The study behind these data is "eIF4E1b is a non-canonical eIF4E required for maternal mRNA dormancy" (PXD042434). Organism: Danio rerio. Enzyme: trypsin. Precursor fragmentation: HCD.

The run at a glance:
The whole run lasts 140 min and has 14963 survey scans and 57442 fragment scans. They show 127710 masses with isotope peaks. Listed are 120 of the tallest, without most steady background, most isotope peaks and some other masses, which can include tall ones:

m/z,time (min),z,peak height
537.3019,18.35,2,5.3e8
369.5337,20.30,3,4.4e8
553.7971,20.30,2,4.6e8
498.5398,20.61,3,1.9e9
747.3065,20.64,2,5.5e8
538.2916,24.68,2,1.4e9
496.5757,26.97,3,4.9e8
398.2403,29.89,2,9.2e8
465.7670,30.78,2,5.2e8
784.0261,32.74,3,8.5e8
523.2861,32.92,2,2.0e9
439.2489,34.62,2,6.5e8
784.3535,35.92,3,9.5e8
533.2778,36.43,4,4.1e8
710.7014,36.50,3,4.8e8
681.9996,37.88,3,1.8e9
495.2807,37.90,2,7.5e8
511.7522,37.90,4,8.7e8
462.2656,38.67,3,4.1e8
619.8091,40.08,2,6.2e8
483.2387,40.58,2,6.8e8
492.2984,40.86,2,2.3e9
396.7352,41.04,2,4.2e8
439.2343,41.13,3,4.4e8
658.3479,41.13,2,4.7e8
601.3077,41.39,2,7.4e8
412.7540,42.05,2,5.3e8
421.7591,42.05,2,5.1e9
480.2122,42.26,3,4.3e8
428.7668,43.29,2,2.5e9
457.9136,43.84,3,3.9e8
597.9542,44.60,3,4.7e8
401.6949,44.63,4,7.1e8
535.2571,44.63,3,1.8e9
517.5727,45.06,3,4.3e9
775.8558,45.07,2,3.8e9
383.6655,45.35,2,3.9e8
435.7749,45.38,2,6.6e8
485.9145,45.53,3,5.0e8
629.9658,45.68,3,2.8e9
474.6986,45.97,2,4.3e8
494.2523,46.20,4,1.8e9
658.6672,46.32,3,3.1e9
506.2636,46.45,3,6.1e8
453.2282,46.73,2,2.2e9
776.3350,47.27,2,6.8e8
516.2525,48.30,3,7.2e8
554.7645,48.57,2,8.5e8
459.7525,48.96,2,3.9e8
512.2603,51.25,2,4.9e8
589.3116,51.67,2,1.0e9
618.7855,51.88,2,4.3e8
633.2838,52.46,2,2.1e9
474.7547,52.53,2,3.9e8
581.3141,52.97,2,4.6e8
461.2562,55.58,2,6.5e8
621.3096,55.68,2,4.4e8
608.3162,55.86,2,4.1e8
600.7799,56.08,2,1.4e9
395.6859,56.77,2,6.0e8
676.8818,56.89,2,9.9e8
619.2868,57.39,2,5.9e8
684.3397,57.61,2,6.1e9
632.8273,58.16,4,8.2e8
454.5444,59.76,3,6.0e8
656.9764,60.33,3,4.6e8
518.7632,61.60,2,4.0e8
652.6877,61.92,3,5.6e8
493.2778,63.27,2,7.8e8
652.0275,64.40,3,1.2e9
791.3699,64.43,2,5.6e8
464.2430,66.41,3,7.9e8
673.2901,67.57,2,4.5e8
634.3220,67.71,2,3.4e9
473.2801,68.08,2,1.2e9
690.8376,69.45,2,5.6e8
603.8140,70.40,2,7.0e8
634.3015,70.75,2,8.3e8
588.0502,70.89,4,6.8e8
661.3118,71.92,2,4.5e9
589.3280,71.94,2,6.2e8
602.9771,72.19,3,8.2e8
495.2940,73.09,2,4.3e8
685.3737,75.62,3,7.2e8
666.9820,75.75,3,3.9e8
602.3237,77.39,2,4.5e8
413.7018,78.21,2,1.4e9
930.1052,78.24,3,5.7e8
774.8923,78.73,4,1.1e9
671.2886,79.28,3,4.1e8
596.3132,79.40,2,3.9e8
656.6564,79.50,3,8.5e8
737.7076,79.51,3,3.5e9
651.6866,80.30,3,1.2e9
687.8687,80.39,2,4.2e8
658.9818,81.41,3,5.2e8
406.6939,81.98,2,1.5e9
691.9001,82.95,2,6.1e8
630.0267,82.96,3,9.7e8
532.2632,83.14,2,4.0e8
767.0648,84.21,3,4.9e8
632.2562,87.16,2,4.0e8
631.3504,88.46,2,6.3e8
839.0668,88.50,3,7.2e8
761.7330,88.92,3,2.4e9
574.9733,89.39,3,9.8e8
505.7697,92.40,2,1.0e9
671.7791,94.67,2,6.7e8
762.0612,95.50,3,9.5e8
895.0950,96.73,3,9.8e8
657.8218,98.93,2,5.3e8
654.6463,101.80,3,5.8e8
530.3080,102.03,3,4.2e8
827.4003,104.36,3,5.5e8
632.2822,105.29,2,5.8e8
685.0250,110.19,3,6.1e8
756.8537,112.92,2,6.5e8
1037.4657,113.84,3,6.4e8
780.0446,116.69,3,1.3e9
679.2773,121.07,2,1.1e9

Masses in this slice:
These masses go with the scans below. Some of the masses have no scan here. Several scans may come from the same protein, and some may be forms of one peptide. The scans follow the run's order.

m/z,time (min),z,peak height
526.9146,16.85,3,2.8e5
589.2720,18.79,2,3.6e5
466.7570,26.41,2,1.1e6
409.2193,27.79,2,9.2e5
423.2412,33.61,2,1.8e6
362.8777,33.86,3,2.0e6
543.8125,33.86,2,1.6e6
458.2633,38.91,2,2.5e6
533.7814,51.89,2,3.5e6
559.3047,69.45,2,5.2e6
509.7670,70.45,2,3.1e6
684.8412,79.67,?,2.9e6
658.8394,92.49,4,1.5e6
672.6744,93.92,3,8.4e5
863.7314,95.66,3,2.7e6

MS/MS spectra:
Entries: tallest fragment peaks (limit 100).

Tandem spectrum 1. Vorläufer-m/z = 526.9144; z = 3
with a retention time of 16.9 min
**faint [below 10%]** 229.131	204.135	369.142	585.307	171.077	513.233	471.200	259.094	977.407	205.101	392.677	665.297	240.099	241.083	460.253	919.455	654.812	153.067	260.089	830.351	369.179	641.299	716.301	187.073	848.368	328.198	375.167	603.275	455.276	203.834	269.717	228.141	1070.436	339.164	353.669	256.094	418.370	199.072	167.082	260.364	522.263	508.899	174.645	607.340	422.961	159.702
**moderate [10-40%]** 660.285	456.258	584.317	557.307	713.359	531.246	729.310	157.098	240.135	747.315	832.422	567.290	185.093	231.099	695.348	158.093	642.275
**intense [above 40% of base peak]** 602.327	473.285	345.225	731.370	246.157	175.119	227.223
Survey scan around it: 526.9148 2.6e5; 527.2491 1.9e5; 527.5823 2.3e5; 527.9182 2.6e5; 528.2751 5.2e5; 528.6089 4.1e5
Plausible peptides:
1) GSEKEESTEEQVAR - 0.99
Source protein: AFG3-like AAA ATPase 2 (afg3l2, A9JRG9)
Peak identities:
158.093,y1-NH3
175.119,y1
229.131,y2-NH3
231.099,TE internal
241.083,EE-H2O internal
246.157,y2
256.094,b3-H2O
259.094,EE internal
328.198,y3-NH3
345.225,y3
455.276,y4-H2O
456.258,y4-NH3
473.285,y4
513.233,b5-H2O
531.246,b5
584.317,y5-H2O
602.327,y5
642.275,b6-H2O
660.285,b6
713.359,y6-H2O
729.310,b7-H2O
731.370,y6
747.315,b7
830.351,b8-H2O
832.422,y7
848.368,b8
919.455,y8
977.407,b9

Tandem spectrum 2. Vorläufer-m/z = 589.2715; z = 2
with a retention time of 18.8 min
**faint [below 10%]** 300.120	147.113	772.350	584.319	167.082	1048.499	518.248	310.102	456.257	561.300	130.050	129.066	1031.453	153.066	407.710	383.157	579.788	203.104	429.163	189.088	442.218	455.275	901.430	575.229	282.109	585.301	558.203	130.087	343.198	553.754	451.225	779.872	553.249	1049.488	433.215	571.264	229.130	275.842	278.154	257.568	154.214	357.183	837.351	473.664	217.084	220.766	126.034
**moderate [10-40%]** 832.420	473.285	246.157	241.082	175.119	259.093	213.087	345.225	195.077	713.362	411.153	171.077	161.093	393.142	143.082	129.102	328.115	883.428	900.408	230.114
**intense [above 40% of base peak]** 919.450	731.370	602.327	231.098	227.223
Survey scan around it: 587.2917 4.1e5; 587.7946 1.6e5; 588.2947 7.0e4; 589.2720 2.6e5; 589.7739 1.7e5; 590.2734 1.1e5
Compared with scan 1, this peptide measures about 401.19 Da lighter. Recurring here: scan 1's y1, y2, y3, y4, y5, y6, y7 and y8. Shifted by that mass: scan 1's b6 to 259.093 (b2 here).
Plausible peptides:
1) EESTEEQVAR - 0.99
Source protein: AFG3-like AAA ATPase 2 (afg3l2, A9JRG9)
Peak identities:
161.093,ST-CO internal
171.077,ST-H2O internal
175.119,y1
189.088,ST internal
217.084,ES internal
229.130,y2-NH3
231.098,a2
241.082,b2-H2O
246.157,y2
259.093,b2
328.115,b3-H2O
345.225,y3
357.183,y6-H2O 2+
407.710,y7-H2O 2+
429.163,b4-H2O
451.225,y8-H2O 2+
455.275,y4-H2O
456.257,y4-NH3
473.285,y4
558.203,b5-H2O
584.319,y5-H2O
585.301,y5-NH3
602.327,y5
713.362,y6-H2O
731.370,y6
832.420,y7
919.450,y8
1048.499,y9

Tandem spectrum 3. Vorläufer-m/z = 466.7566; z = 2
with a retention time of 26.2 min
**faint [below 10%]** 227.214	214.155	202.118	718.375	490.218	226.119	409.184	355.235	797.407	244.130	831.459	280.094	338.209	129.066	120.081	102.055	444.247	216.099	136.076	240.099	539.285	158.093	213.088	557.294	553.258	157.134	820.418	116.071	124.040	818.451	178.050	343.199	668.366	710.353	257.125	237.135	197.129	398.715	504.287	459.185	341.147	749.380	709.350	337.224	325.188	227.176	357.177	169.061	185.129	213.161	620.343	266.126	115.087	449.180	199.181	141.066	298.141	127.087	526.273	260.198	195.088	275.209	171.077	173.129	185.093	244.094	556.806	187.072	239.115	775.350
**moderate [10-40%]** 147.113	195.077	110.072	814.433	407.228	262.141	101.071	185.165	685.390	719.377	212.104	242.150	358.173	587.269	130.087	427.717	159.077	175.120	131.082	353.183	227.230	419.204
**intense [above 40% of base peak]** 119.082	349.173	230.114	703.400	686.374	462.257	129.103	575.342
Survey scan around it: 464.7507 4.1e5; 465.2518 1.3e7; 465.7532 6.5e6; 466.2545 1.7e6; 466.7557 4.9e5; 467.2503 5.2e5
Plausible peptides:
1) TQQLLSDK - 0.99
Source protein: AFG3-like AAA ATPase 2 (afg3l2, A9JRG9)
Peak identities:
101.071,imm(Q)
129.103,y1-H2O
130.087,y1-NH3
147.113,y1
199.181,LL-CO internal
202.118,a2
212.104,b2-H2O
213.088,b2-NH3
214.155,QL-CO internal
227.176,LL internal
230.114,b2
242.150,QL internal
244.130,y2-H2O
257.125,QQ internal
262.141,y2
341.147,b3-NH3
343.199,y6-H2O 2+
349.173,y3
355.235,QLL internal
358.173,b3
407.228,y7-H2O 2+
444.247,y4-H2O
462.257,y4
575.342,y5
685.390,y6-H2O
686.374,y6-NH3
703.400,y6
814.433,y7-NH3
831.459,y7

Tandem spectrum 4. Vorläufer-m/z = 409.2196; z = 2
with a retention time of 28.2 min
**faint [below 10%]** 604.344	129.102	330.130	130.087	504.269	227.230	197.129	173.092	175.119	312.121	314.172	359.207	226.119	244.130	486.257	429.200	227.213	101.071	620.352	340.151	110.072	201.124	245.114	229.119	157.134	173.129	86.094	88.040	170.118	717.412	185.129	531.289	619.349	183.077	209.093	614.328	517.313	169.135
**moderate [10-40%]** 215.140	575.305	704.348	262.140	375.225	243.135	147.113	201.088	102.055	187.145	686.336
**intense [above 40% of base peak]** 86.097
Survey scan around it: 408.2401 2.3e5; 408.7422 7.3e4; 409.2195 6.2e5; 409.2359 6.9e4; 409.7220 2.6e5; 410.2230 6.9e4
Plausible peptides:
1) LEAELDK - 0.99
Source protein: AFG3-like AAA ATPase 2 (afg3l2, A9JRG9)
Peak identities:
86.097,imm(L/I)
88.040,imm(D)
102.055,imm(E)
129.102,y1-H2O
130.087,y1-NH3
147.113,y1
173.092,EA-CO internal
183.077,EA-H2O internal
201.088,EA internal
201.124,LD-CO internal
215.140,a2
229.119,LD internal
243.135,b2
244.130,y2-H2O
245.114,y2-NH3
262.140,y2
312.121,EAE-H2O internal
314.172,b3
330.130,EAE internal
375.225,y3
429.200,AELD internal
486.257,y4-H2O
504.269,y4
575.305,y5
686.336,y6-H2O
704.348,y6

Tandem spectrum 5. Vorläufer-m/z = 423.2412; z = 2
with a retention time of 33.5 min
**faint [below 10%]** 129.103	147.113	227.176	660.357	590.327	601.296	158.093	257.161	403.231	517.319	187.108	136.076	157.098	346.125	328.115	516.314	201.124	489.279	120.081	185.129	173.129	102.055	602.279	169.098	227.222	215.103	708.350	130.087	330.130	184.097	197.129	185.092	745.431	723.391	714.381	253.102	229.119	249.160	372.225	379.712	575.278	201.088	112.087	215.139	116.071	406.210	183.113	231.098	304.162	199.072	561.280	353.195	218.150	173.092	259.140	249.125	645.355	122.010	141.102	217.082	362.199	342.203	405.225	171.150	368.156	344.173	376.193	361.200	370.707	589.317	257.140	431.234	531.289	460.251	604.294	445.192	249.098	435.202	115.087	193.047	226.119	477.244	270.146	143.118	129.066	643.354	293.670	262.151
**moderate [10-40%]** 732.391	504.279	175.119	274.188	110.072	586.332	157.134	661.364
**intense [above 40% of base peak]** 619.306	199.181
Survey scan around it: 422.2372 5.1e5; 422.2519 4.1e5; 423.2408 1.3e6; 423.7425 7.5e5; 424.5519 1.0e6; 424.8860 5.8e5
Plausible peptides:
1) LIDTEVR - 0.95
Source protein: AFG3-like AAA ATPase 2 (afg3l2, A9JRG9)
Peak identities:
102.055,imm(E)
112.087,imm(R-NH3)
158.093,y1-NH3
175.119,y1
199.072,DT-H2O internal
199.181,a2
201.124,ID-CO internal
217.082,DT internal
227.176,b2
229.119,ID internal
231.098,TE internal
257.161,y2-NH3
274.188,y2
328.115,DTE-H2O internal
342.203,b3
346.125,DTE internal
403.231,y3
445.192,DTEV internal
504.279,y4
601.296,y5-H2O
602.279,y5-NH3
619.306,y5
714.381,y6-H2O
732.391,y6

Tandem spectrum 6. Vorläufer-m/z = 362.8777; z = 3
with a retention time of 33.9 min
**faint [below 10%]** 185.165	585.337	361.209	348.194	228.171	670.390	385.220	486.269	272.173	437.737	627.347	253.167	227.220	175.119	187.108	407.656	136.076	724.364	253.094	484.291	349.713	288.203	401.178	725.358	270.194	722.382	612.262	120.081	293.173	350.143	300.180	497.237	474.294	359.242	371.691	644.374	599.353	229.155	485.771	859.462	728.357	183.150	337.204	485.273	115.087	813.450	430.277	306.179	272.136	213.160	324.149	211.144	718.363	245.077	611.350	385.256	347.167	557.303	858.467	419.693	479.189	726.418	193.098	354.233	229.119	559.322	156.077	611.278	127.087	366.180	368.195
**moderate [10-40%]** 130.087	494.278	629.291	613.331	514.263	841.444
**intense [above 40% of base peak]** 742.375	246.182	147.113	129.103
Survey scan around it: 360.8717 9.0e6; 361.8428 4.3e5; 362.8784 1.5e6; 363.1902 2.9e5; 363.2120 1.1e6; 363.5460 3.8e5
Plausible peptides:
1) VLRDEIDVK - 0.99
Source protein: AFG3-like AAA ATPase 2 (afg3l2, A9JRG9)
Peak identities:
129.103,y1-H2O
130.087,y1-NH3
147.113,y1
185.165,a2
213.160,b2
228.171,y2-H2O
229.119,ID internal
229.155,y2-NH3
245.077,DE internal
246.182,y2
270.194,LR internal
272.136,RD internal
361.209,y3
385.220,LRD internal
401.178,RDE internal
437.737,y7 2+
474.294,y4
484.291,b4
485.273,y8-H2O 2+
485.771,y8-H2O 2+ isotope
494.278,y8 2+
514.263,LRDE internal
585.337,a5
613.331,b5
718.363,y6
726.418,b6
813.450,a7
841.444,b7

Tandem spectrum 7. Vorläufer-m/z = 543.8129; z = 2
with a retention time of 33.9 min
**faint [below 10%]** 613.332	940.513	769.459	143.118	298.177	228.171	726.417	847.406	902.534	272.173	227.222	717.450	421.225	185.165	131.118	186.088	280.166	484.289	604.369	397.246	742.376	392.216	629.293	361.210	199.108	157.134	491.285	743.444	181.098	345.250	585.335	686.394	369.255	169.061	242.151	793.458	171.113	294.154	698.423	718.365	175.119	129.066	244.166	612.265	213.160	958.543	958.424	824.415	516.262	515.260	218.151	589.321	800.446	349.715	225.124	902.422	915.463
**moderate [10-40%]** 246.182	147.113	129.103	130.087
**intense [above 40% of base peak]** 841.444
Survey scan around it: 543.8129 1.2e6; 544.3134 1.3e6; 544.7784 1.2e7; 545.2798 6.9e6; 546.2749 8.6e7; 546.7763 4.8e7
The same neutral mass as scan 6, at another charge and at about the same time. Recurring here: scan 6's b4, b5, b6, b7, y1, y2, y3 and y6.
Plausible peptides:
1) VLRDEIDVK - 0.99
Source protein: AFG3-like AAA ATPase 2 (afg3l2, A9JRG9)
Peak identities:
129.103,y1-H2O
130.087,y1-NH3
147.113,y1
185.165,a2
213.160,b2
228.171,y2-H2O
246.182,y2
361.210,y3
421.225,b7 2+
484.289,b4
585.335,a5
613.332,b5
698.423,a6
718.365,y6
726.417,b6
824.415,b7-NH3
841.444,b7
940.513,b8

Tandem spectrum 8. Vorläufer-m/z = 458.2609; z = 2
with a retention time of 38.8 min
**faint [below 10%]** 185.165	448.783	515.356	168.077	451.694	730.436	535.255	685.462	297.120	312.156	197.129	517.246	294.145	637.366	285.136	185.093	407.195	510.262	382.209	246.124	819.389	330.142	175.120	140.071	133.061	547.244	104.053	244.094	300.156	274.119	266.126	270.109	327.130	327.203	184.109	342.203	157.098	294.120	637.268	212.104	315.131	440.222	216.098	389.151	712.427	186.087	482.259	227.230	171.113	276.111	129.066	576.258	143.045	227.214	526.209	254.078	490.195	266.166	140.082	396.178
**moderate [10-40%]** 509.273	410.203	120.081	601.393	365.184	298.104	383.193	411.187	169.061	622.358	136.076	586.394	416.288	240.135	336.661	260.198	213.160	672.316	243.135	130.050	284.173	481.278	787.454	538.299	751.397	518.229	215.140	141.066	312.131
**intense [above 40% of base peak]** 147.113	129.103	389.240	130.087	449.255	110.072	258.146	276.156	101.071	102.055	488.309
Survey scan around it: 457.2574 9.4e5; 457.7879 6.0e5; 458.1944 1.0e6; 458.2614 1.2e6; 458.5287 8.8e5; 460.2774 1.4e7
Plausible peptides:
1) QGELVLEK - 0.99
Source protein: AFG3-like AAA ATPase 2 (afg3l2, A9JRG9)
Peak identities:
101.071,a1
102.055,imm(E)
129.103,y1-H2O
130.087,y1-NH3
147.113,y1
168.077,b2-H2O
169.061,b2-NH3
185.165,LV-CO internal
186.087,b2
213.160,LV internal
215.140,EL-CO internal
243.135,EL internal
258.146,y2-H2O
276.156,y2
297.120,b3-H2O
298.104,b3-NH3
300.156,GEL internal
315.131,b3
342.203,ELV internal
389.240,y3
410.203,b4-H2O
411.187,b4-NH3
449.255,precursor-H2O 2+
488.309,y4
509.273,b5-H2O
510.262,b5-NH3
601.393,y5
622.358,b6-H2O
712.427,y6-H2O
730.436,y6
751.397,b7-H2O
787.454,y7

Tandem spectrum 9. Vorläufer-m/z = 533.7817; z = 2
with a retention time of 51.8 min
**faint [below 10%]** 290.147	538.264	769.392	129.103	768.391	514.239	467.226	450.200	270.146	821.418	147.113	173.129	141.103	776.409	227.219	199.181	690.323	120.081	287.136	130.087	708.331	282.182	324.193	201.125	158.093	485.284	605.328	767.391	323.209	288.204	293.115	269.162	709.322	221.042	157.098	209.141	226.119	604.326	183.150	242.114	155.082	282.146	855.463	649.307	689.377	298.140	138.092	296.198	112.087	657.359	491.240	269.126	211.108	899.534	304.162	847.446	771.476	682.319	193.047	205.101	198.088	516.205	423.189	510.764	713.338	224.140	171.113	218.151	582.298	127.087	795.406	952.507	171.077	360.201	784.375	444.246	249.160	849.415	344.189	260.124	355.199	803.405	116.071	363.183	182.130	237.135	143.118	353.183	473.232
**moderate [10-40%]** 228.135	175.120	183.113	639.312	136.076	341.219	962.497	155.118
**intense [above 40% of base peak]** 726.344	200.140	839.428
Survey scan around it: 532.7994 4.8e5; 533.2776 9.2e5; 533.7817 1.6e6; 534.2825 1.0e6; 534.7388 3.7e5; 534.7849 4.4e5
Plausible peptides:
1) NLISTAYER - 0.99
Source protein: AFG3-like AAA ATPase 2 (afg3l2, A9JRG9)
Peak identities:
112.087,imm(R-NH3)
136.076,imm(Y)
158.093,y1-NH3
173.129,IS-CO internal
175.120,y1
183.113,IS-H2O internal
200.140,a2
201.125,IS internal
211.108,b2-NH3
228.135,b2
242.114,STA-H2O internal
260.124,STA internal
287.136,y2-NH3
293.115,YE internal
304.162,y2
323.209,b3-H2O
324.193,b3-NH3
341.219,b3
423.189,STAY internal
450.200,y3-NH3
467.226,y3
538.264,y4
639.312,y5
708.331,y6-H2O
709.322,y6-NH3
726.344,y6
821.418,y7-H2O
839.428,y7
952.507,y8

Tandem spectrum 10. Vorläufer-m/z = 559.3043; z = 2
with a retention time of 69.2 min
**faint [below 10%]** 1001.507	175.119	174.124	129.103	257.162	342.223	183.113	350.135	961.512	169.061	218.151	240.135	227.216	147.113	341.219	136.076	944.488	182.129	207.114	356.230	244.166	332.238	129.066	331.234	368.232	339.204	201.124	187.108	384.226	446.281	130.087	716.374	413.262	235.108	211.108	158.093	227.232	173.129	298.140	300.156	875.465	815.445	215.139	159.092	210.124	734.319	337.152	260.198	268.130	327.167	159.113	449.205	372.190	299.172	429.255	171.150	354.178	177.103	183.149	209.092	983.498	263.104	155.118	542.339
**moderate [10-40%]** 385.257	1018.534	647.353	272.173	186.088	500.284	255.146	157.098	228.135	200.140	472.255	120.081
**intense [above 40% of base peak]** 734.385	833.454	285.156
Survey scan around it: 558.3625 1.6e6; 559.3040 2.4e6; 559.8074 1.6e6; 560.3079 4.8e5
Plausible peptides:
1) VGQVSFDLPR - 0.99
Source protein: AFG3-like AAA ATPase 2 (afg3l2, A9JRG9)
Peak identities:
120.081,imm(F)
129.103,a2
157.098,b2
158.093,y1-NH3
159.113,VS-CO internal
175.119,y1
186.088,GQ internal
187.108,VS internal
200.140,QV-CO internal
207.114,SF-CO internal
228.135,QV internal
235.108,SF internal
255.146,y2-NH3
257.162,a3
263.104,FD internal
268.130,b3-NH3
272.173,y2
285.156,b3
350.135,SFD internal
356.230,a4
368.232,y3-NH3
372.190,GQVS internal
384.226,b4
385.257,y3
449.205,VSFD internal
472.255,y8-H2O 2+
500.284,y4
647.353,y5
716.374,y6-H2O
734.385,y6
815.445,y7-H2O
833.454,y7
944.488,y8-NH3
961.512,y8
1001.507,y9-NH3
1018.534,y9

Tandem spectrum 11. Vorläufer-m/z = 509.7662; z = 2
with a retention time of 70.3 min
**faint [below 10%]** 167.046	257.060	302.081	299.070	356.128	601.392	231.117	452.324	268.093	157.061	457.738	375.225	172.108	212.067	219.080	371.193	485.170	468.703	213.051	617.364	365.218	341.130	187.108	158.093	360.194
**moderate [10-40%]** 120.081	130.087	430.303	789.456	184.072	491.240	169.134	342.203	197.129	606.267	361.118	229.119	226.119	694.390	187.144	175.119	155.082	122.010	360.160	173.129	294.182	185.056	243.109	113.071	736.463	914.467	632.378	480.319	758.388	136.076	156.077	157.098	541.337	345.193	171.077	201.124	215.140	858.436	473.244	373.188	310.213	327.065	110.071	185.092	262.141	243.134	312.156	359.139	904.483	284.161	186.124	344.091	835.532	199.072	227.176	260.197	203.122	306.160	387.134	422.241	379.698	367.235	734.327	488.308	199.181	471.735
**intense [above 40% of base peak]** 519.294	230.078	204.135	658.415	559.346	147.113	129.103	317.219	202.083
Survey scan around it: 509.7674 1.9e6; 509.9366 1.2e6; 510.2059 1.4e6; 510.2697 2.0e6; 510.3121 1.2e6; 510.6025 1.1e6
Plausible peptides:
1) NDMVELLGK - 0.99
Source protein: AFG3-like AAA ATPase 2 (afg3l2, A9JRG9)
Peak identities:
129.103,y1-H2O
130.087,y1-NH3
147.113,y1
186.124,y2-H2O
187.108,y2-NH3
202.083,a2
204.135,y2
212.067,b2-H2O
213.051,b2-NH3
230.078,b2
317.219,y3
342.203,VEL internal
344.091,b3-NH3
360.160,MVE internal
361.118,b3
430.303,y4
473.244,MVEL internal
541.337,y5-H2O
559.346,y5
658.415,y6
789.456,y7
904.483,y8

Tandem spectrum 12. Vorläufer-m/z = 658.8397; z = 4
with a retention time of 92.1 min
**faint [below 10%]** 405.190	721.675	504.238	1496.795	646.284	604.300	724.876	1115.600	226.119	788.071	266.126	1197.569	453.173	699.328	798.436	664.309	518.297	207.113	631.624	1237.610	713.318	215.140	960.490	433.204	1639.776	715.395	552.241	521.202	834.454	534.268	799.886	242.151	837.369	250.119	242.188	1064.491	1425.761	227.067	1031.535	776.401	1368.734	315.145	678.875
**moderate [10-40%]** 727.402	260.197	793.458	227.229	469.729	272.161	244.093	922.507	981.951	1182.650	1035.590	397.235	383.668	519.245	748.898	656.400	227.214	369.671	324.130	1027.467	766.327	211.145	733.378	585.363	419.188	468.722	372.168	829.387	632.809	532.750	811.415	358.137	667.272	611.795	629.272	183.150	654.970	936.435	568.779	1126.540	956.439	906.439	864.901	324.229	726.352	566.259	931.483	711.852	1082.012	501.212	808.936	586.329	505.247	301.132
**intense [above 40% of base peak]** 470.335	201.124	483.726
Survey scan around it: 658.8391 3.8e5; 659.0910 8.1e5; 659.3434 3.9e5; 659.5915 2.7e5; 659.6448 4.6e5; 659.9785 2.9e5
Plausible peptides:
1) TVAYHEAGHAVAGWFLEHADPLLK - 0.99
Source protein: AFG3-like AAA ATPase 2 (afg3l2, A9JRG9)
Peak identities:
183.150,PL-CO internal
201.124,b2
211.145,PL internal
242.151,AVA internal
242.188,y2-H2O
260.197,y2
266.126,AGH internal
272.161,b3
301.132,YH internal
315.145,AGW internal
324.130,HAD internal
324.229,PLL internal
372.168,AYH internal
397.235,y7 2+
453.173,EHAD internal
470.335,y4
483.726,b9 2+
501.212,AYHE internal
518.297,y9 2+
519.245,b10 2+
568.779,b11 2+
585.363,y5
604.300,b12 2+
632.809,b13 2+
656.400,y6
721.675,b20 3+
733.378,y20 3+
748.898,y13 2+
793.458,y7
798.436,y14 2+
811.415,y22 3+
829.387,b8
922.507,y8
1035.590,y9
1082.012,b20 2+
1182.650,y10
1368.734,y11
1425.761,y12
1496.795,y13

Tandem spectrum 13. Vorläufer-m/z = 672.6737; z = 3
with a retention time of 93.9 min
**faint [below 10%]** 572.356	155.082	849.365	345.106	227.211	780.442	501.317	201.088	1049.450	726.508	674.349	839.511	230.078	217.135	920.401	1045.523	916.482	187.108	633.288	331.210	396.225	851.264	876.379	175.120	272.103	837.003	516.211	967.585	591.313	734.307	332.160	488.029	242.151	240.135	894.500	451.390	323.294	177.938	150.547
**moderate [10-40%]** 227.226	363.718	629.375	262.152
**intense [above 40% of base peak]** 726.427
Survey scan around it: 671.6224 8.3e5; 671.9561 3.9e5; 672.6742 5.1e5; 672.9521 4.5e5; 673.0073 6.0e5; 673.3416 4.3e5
Plausible peptides:
1) VSDPFSSEAEQLPGAGIVGR - 0.99
Source protein: PRA1 family protein (rabac1, Q6TNR4)
Peak identities:
155.082,PG internal
175.120,y1
187.108,b2
201.088,EA internal
242.151,QL internal
331.210,y3
332.160,PFS internal
363.718,y8 2+
396.225,QLPG internal
501.317,y5
572.356,y6
629.375,y7
633.288,b6
726.427,y8
839.511,y9
849.365,b8
920.401,b9
1049.450,b10

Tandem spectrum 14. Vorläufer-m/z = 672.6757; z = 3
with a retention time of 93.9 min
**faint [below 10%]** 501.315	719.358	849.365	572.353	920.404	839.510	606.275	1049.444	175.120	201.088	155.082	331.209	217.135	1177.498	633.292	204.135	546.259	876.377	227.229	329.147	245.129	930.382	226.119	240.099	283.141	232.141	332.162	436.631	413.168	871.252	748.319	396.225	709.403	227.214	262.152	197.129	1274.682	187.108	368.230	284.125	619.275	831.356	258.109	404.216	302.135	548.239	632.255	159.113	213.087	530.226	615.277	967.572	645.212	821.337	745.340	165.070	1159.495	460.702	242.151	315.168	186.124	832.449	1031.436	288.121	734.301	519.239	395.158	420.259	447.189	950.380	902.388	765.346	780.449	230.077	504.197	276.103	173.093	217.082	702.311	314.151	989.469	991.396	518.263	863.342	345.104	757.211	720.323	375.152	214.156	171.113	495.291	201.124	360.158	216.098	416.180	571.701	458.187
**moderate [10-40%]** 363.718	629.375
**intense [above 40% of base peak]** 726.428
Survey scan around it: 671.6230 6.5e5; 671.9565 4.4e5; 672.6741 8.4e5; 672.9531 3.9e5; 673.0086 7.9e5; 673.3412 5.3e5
Same precursor as scan 13 and at about the same time. Shared peaks include that scan's y1, y3, y5, y6, y7, y8, y8 2+ and y9.
Plausible peptides:
1) VSDPFSSEAEQLPGAGIVGR - 0.99
Source protein: PRA1 family protein (rabac1, Q6TNR4)
Peak identities:
155.082,PG internal
159.113,a2
171.113,GI internal
173.093,EA-CO internal
175.120,y1
187.108,b2
201.088,EA internal
213.087,DP internal
214.156,QL-CO internal
217.082,SE internal
217.135,PF-CO internal
226.119,PGA internal
232.141,y2
240.099,EQ-H2O internal
242.151,QL internal
245.129,PF internal
258.109,EQ internal
283.141,PGAG internal
284.125,b3-H2O
288.121,SEA internal
302.135,b3
314.151,PFS-H2O internal
329.147,AEQ internal
331.209,y3
332.162,PFS internal
360.158,DPF internal
363.718,y8 2+
375.152,SSEA internal
396.225,QLPG internal
420.259,y9 2+
447.189,SDPF internal
458.187,EAEQ internal
495.291,PGAGIV internal
501.315,y5
518.263,a5
546.259,b5
548.239,PFSSE internal
572.353,y6
615.277,b6-H2O
619.275,PFSSEA internal
629.375,y7
633.292,b6
702.311,b7-H2O
709.403,y8-NH3
720.323,b7
726.428,y8
831.356,b8-H2O
839.510,y9
849.365,b8
902.388,b9-H2O
920.404,b9
967.572,y10
1031.436,b10-H2O
1049.444,b10
1159.495,b11-H2O
1177.498,b11

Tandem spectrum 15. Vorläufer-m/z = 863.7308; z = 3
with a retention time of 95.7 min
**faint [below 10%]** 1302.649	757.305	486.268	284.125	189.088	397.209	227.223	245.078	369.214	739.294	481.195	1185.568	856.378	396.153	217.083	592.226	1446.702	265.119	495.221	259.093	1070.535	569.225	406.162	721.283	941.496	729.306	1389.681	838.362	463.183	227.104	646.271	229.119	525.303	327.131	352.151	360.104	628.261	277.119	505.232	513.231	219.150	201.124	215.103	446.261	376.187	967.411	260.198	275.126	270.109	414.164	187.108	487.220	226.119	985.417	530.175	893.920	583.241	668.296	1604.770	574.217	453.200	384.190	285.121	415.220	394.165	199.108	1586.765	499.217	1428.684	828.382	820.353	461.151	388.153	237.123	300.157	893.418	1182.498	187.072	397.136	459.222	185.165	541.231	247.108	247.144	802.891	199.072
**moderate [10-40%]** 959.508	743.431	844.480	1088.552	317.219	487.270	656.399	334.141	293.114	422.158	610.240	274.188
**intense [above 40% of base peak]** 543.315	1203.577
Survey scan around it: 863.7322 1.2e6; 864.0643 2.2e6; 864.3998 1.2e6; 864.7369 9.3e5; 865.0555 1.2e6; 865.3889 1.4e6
Plausible peptides:
1) STYEEFVEGTGSVDEDTSLPEGLK - 0.99
Source protein: AFG3-like AAA ATPase 2 (afg3l2, A9JRG9)
Peak identities:
187.072,EG internal
187.108,SV internal
189.088,b2
199.072,DT-H2O internal
199.108,PE-CO internal
201.124,SL internal
215.103,VD internal
217.083,DT internal
219.150,FV-CO internal
227.104,PE internal
229.119,VE internal
237.123,TY-CO internal
245.078,DE internal
247.108,TY-H2O internal
247.144,FV internal
259.093,EE internal
260.198,y2
265.119,TY internal
277.119,EF internal
284.125,PEG internal
293.114,YE internal
300.157,EGL internal
317.219,y3
334.141,b3-H2O
352.151,b3
360.104,DED internal
376.187,EFV internal
388.153,EEF-H2O internal
394.165,TYE internal
397.209,LPEG internal
406.162,EEF internal
422.158,YEE internal
446.261,y4
453.200,a4
461.151,DEDT internal
463.183,b4-H2O
481.195,b4
505.232,EEFV internal
525.303,y5-H2O
543.315,y5
569.225,YEEF internal
592.226,b5-H2O
610.240,b5
656.399,y6
729.306,a6
739.294,b6-H2O
743.431,y7
757.305,b6
802.891,y16 2+
828.382,a7
838.362,b7-H2O
844.480,y8
856.378,b7
941.496,y9-H2O
959.508,y9
967.411,b8-H2O
985.417,b8
1070.535,y10-H2O
1088.552,y10
1182.498,b11-H2O
1185.568,y11-H2O
1203.577,y11
1302.649,y12
1389.681,y13
1428.684,y14-H2O
1446.702,y14
1586.765,y16-H2O
1604.770,y16

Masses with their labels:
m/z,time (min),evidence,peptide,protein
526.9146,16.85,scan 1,GSEKEESTEEQVAR,afg3l2
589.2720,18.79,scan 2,EESTEEQVAR,afg3l2
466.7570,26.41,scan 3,TQQLLSDK,afg3l2
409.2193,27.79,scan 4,LEAELDK,afg3l2
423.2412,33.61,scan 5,LIDTEVR,afg3l2
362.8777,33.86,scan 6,VLRDEIDVK,afg3l2
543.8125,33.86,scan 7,VLRDEIDVK,afg3l2
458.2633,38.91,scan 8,QGELVLEK,afg3l2
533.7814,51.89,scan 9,NLISTAYER,afg3l2
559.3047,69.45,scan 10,VGQVSFDLPR,afg3l2
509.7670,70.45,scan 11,NDMVELLGK,afg3l2
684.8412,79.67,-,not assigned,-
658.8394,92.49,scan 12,TVAYHEAGHAVAGWFLEHADPLLK,afg3l2
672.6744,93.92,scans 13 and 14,VSDPFSSEAEQLPGAGIVGR,rabac1
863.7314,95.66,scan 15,STYEEFVEGTGSVDEDTSLPEGLK,afg3l2

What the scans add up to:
- Scans 1, 2, 3, 4, 5, 6, 7, 8, 9, 10, 11, 12 and 15: 12 peptides of AFG3-like AAA ATPase 2 (afg3l2, A9JRG9). These scans cover residues 293-301, 491-497, 565-588, 665-682, 691-714, 734-742, 749-772 and 779-792 of its 800 residues.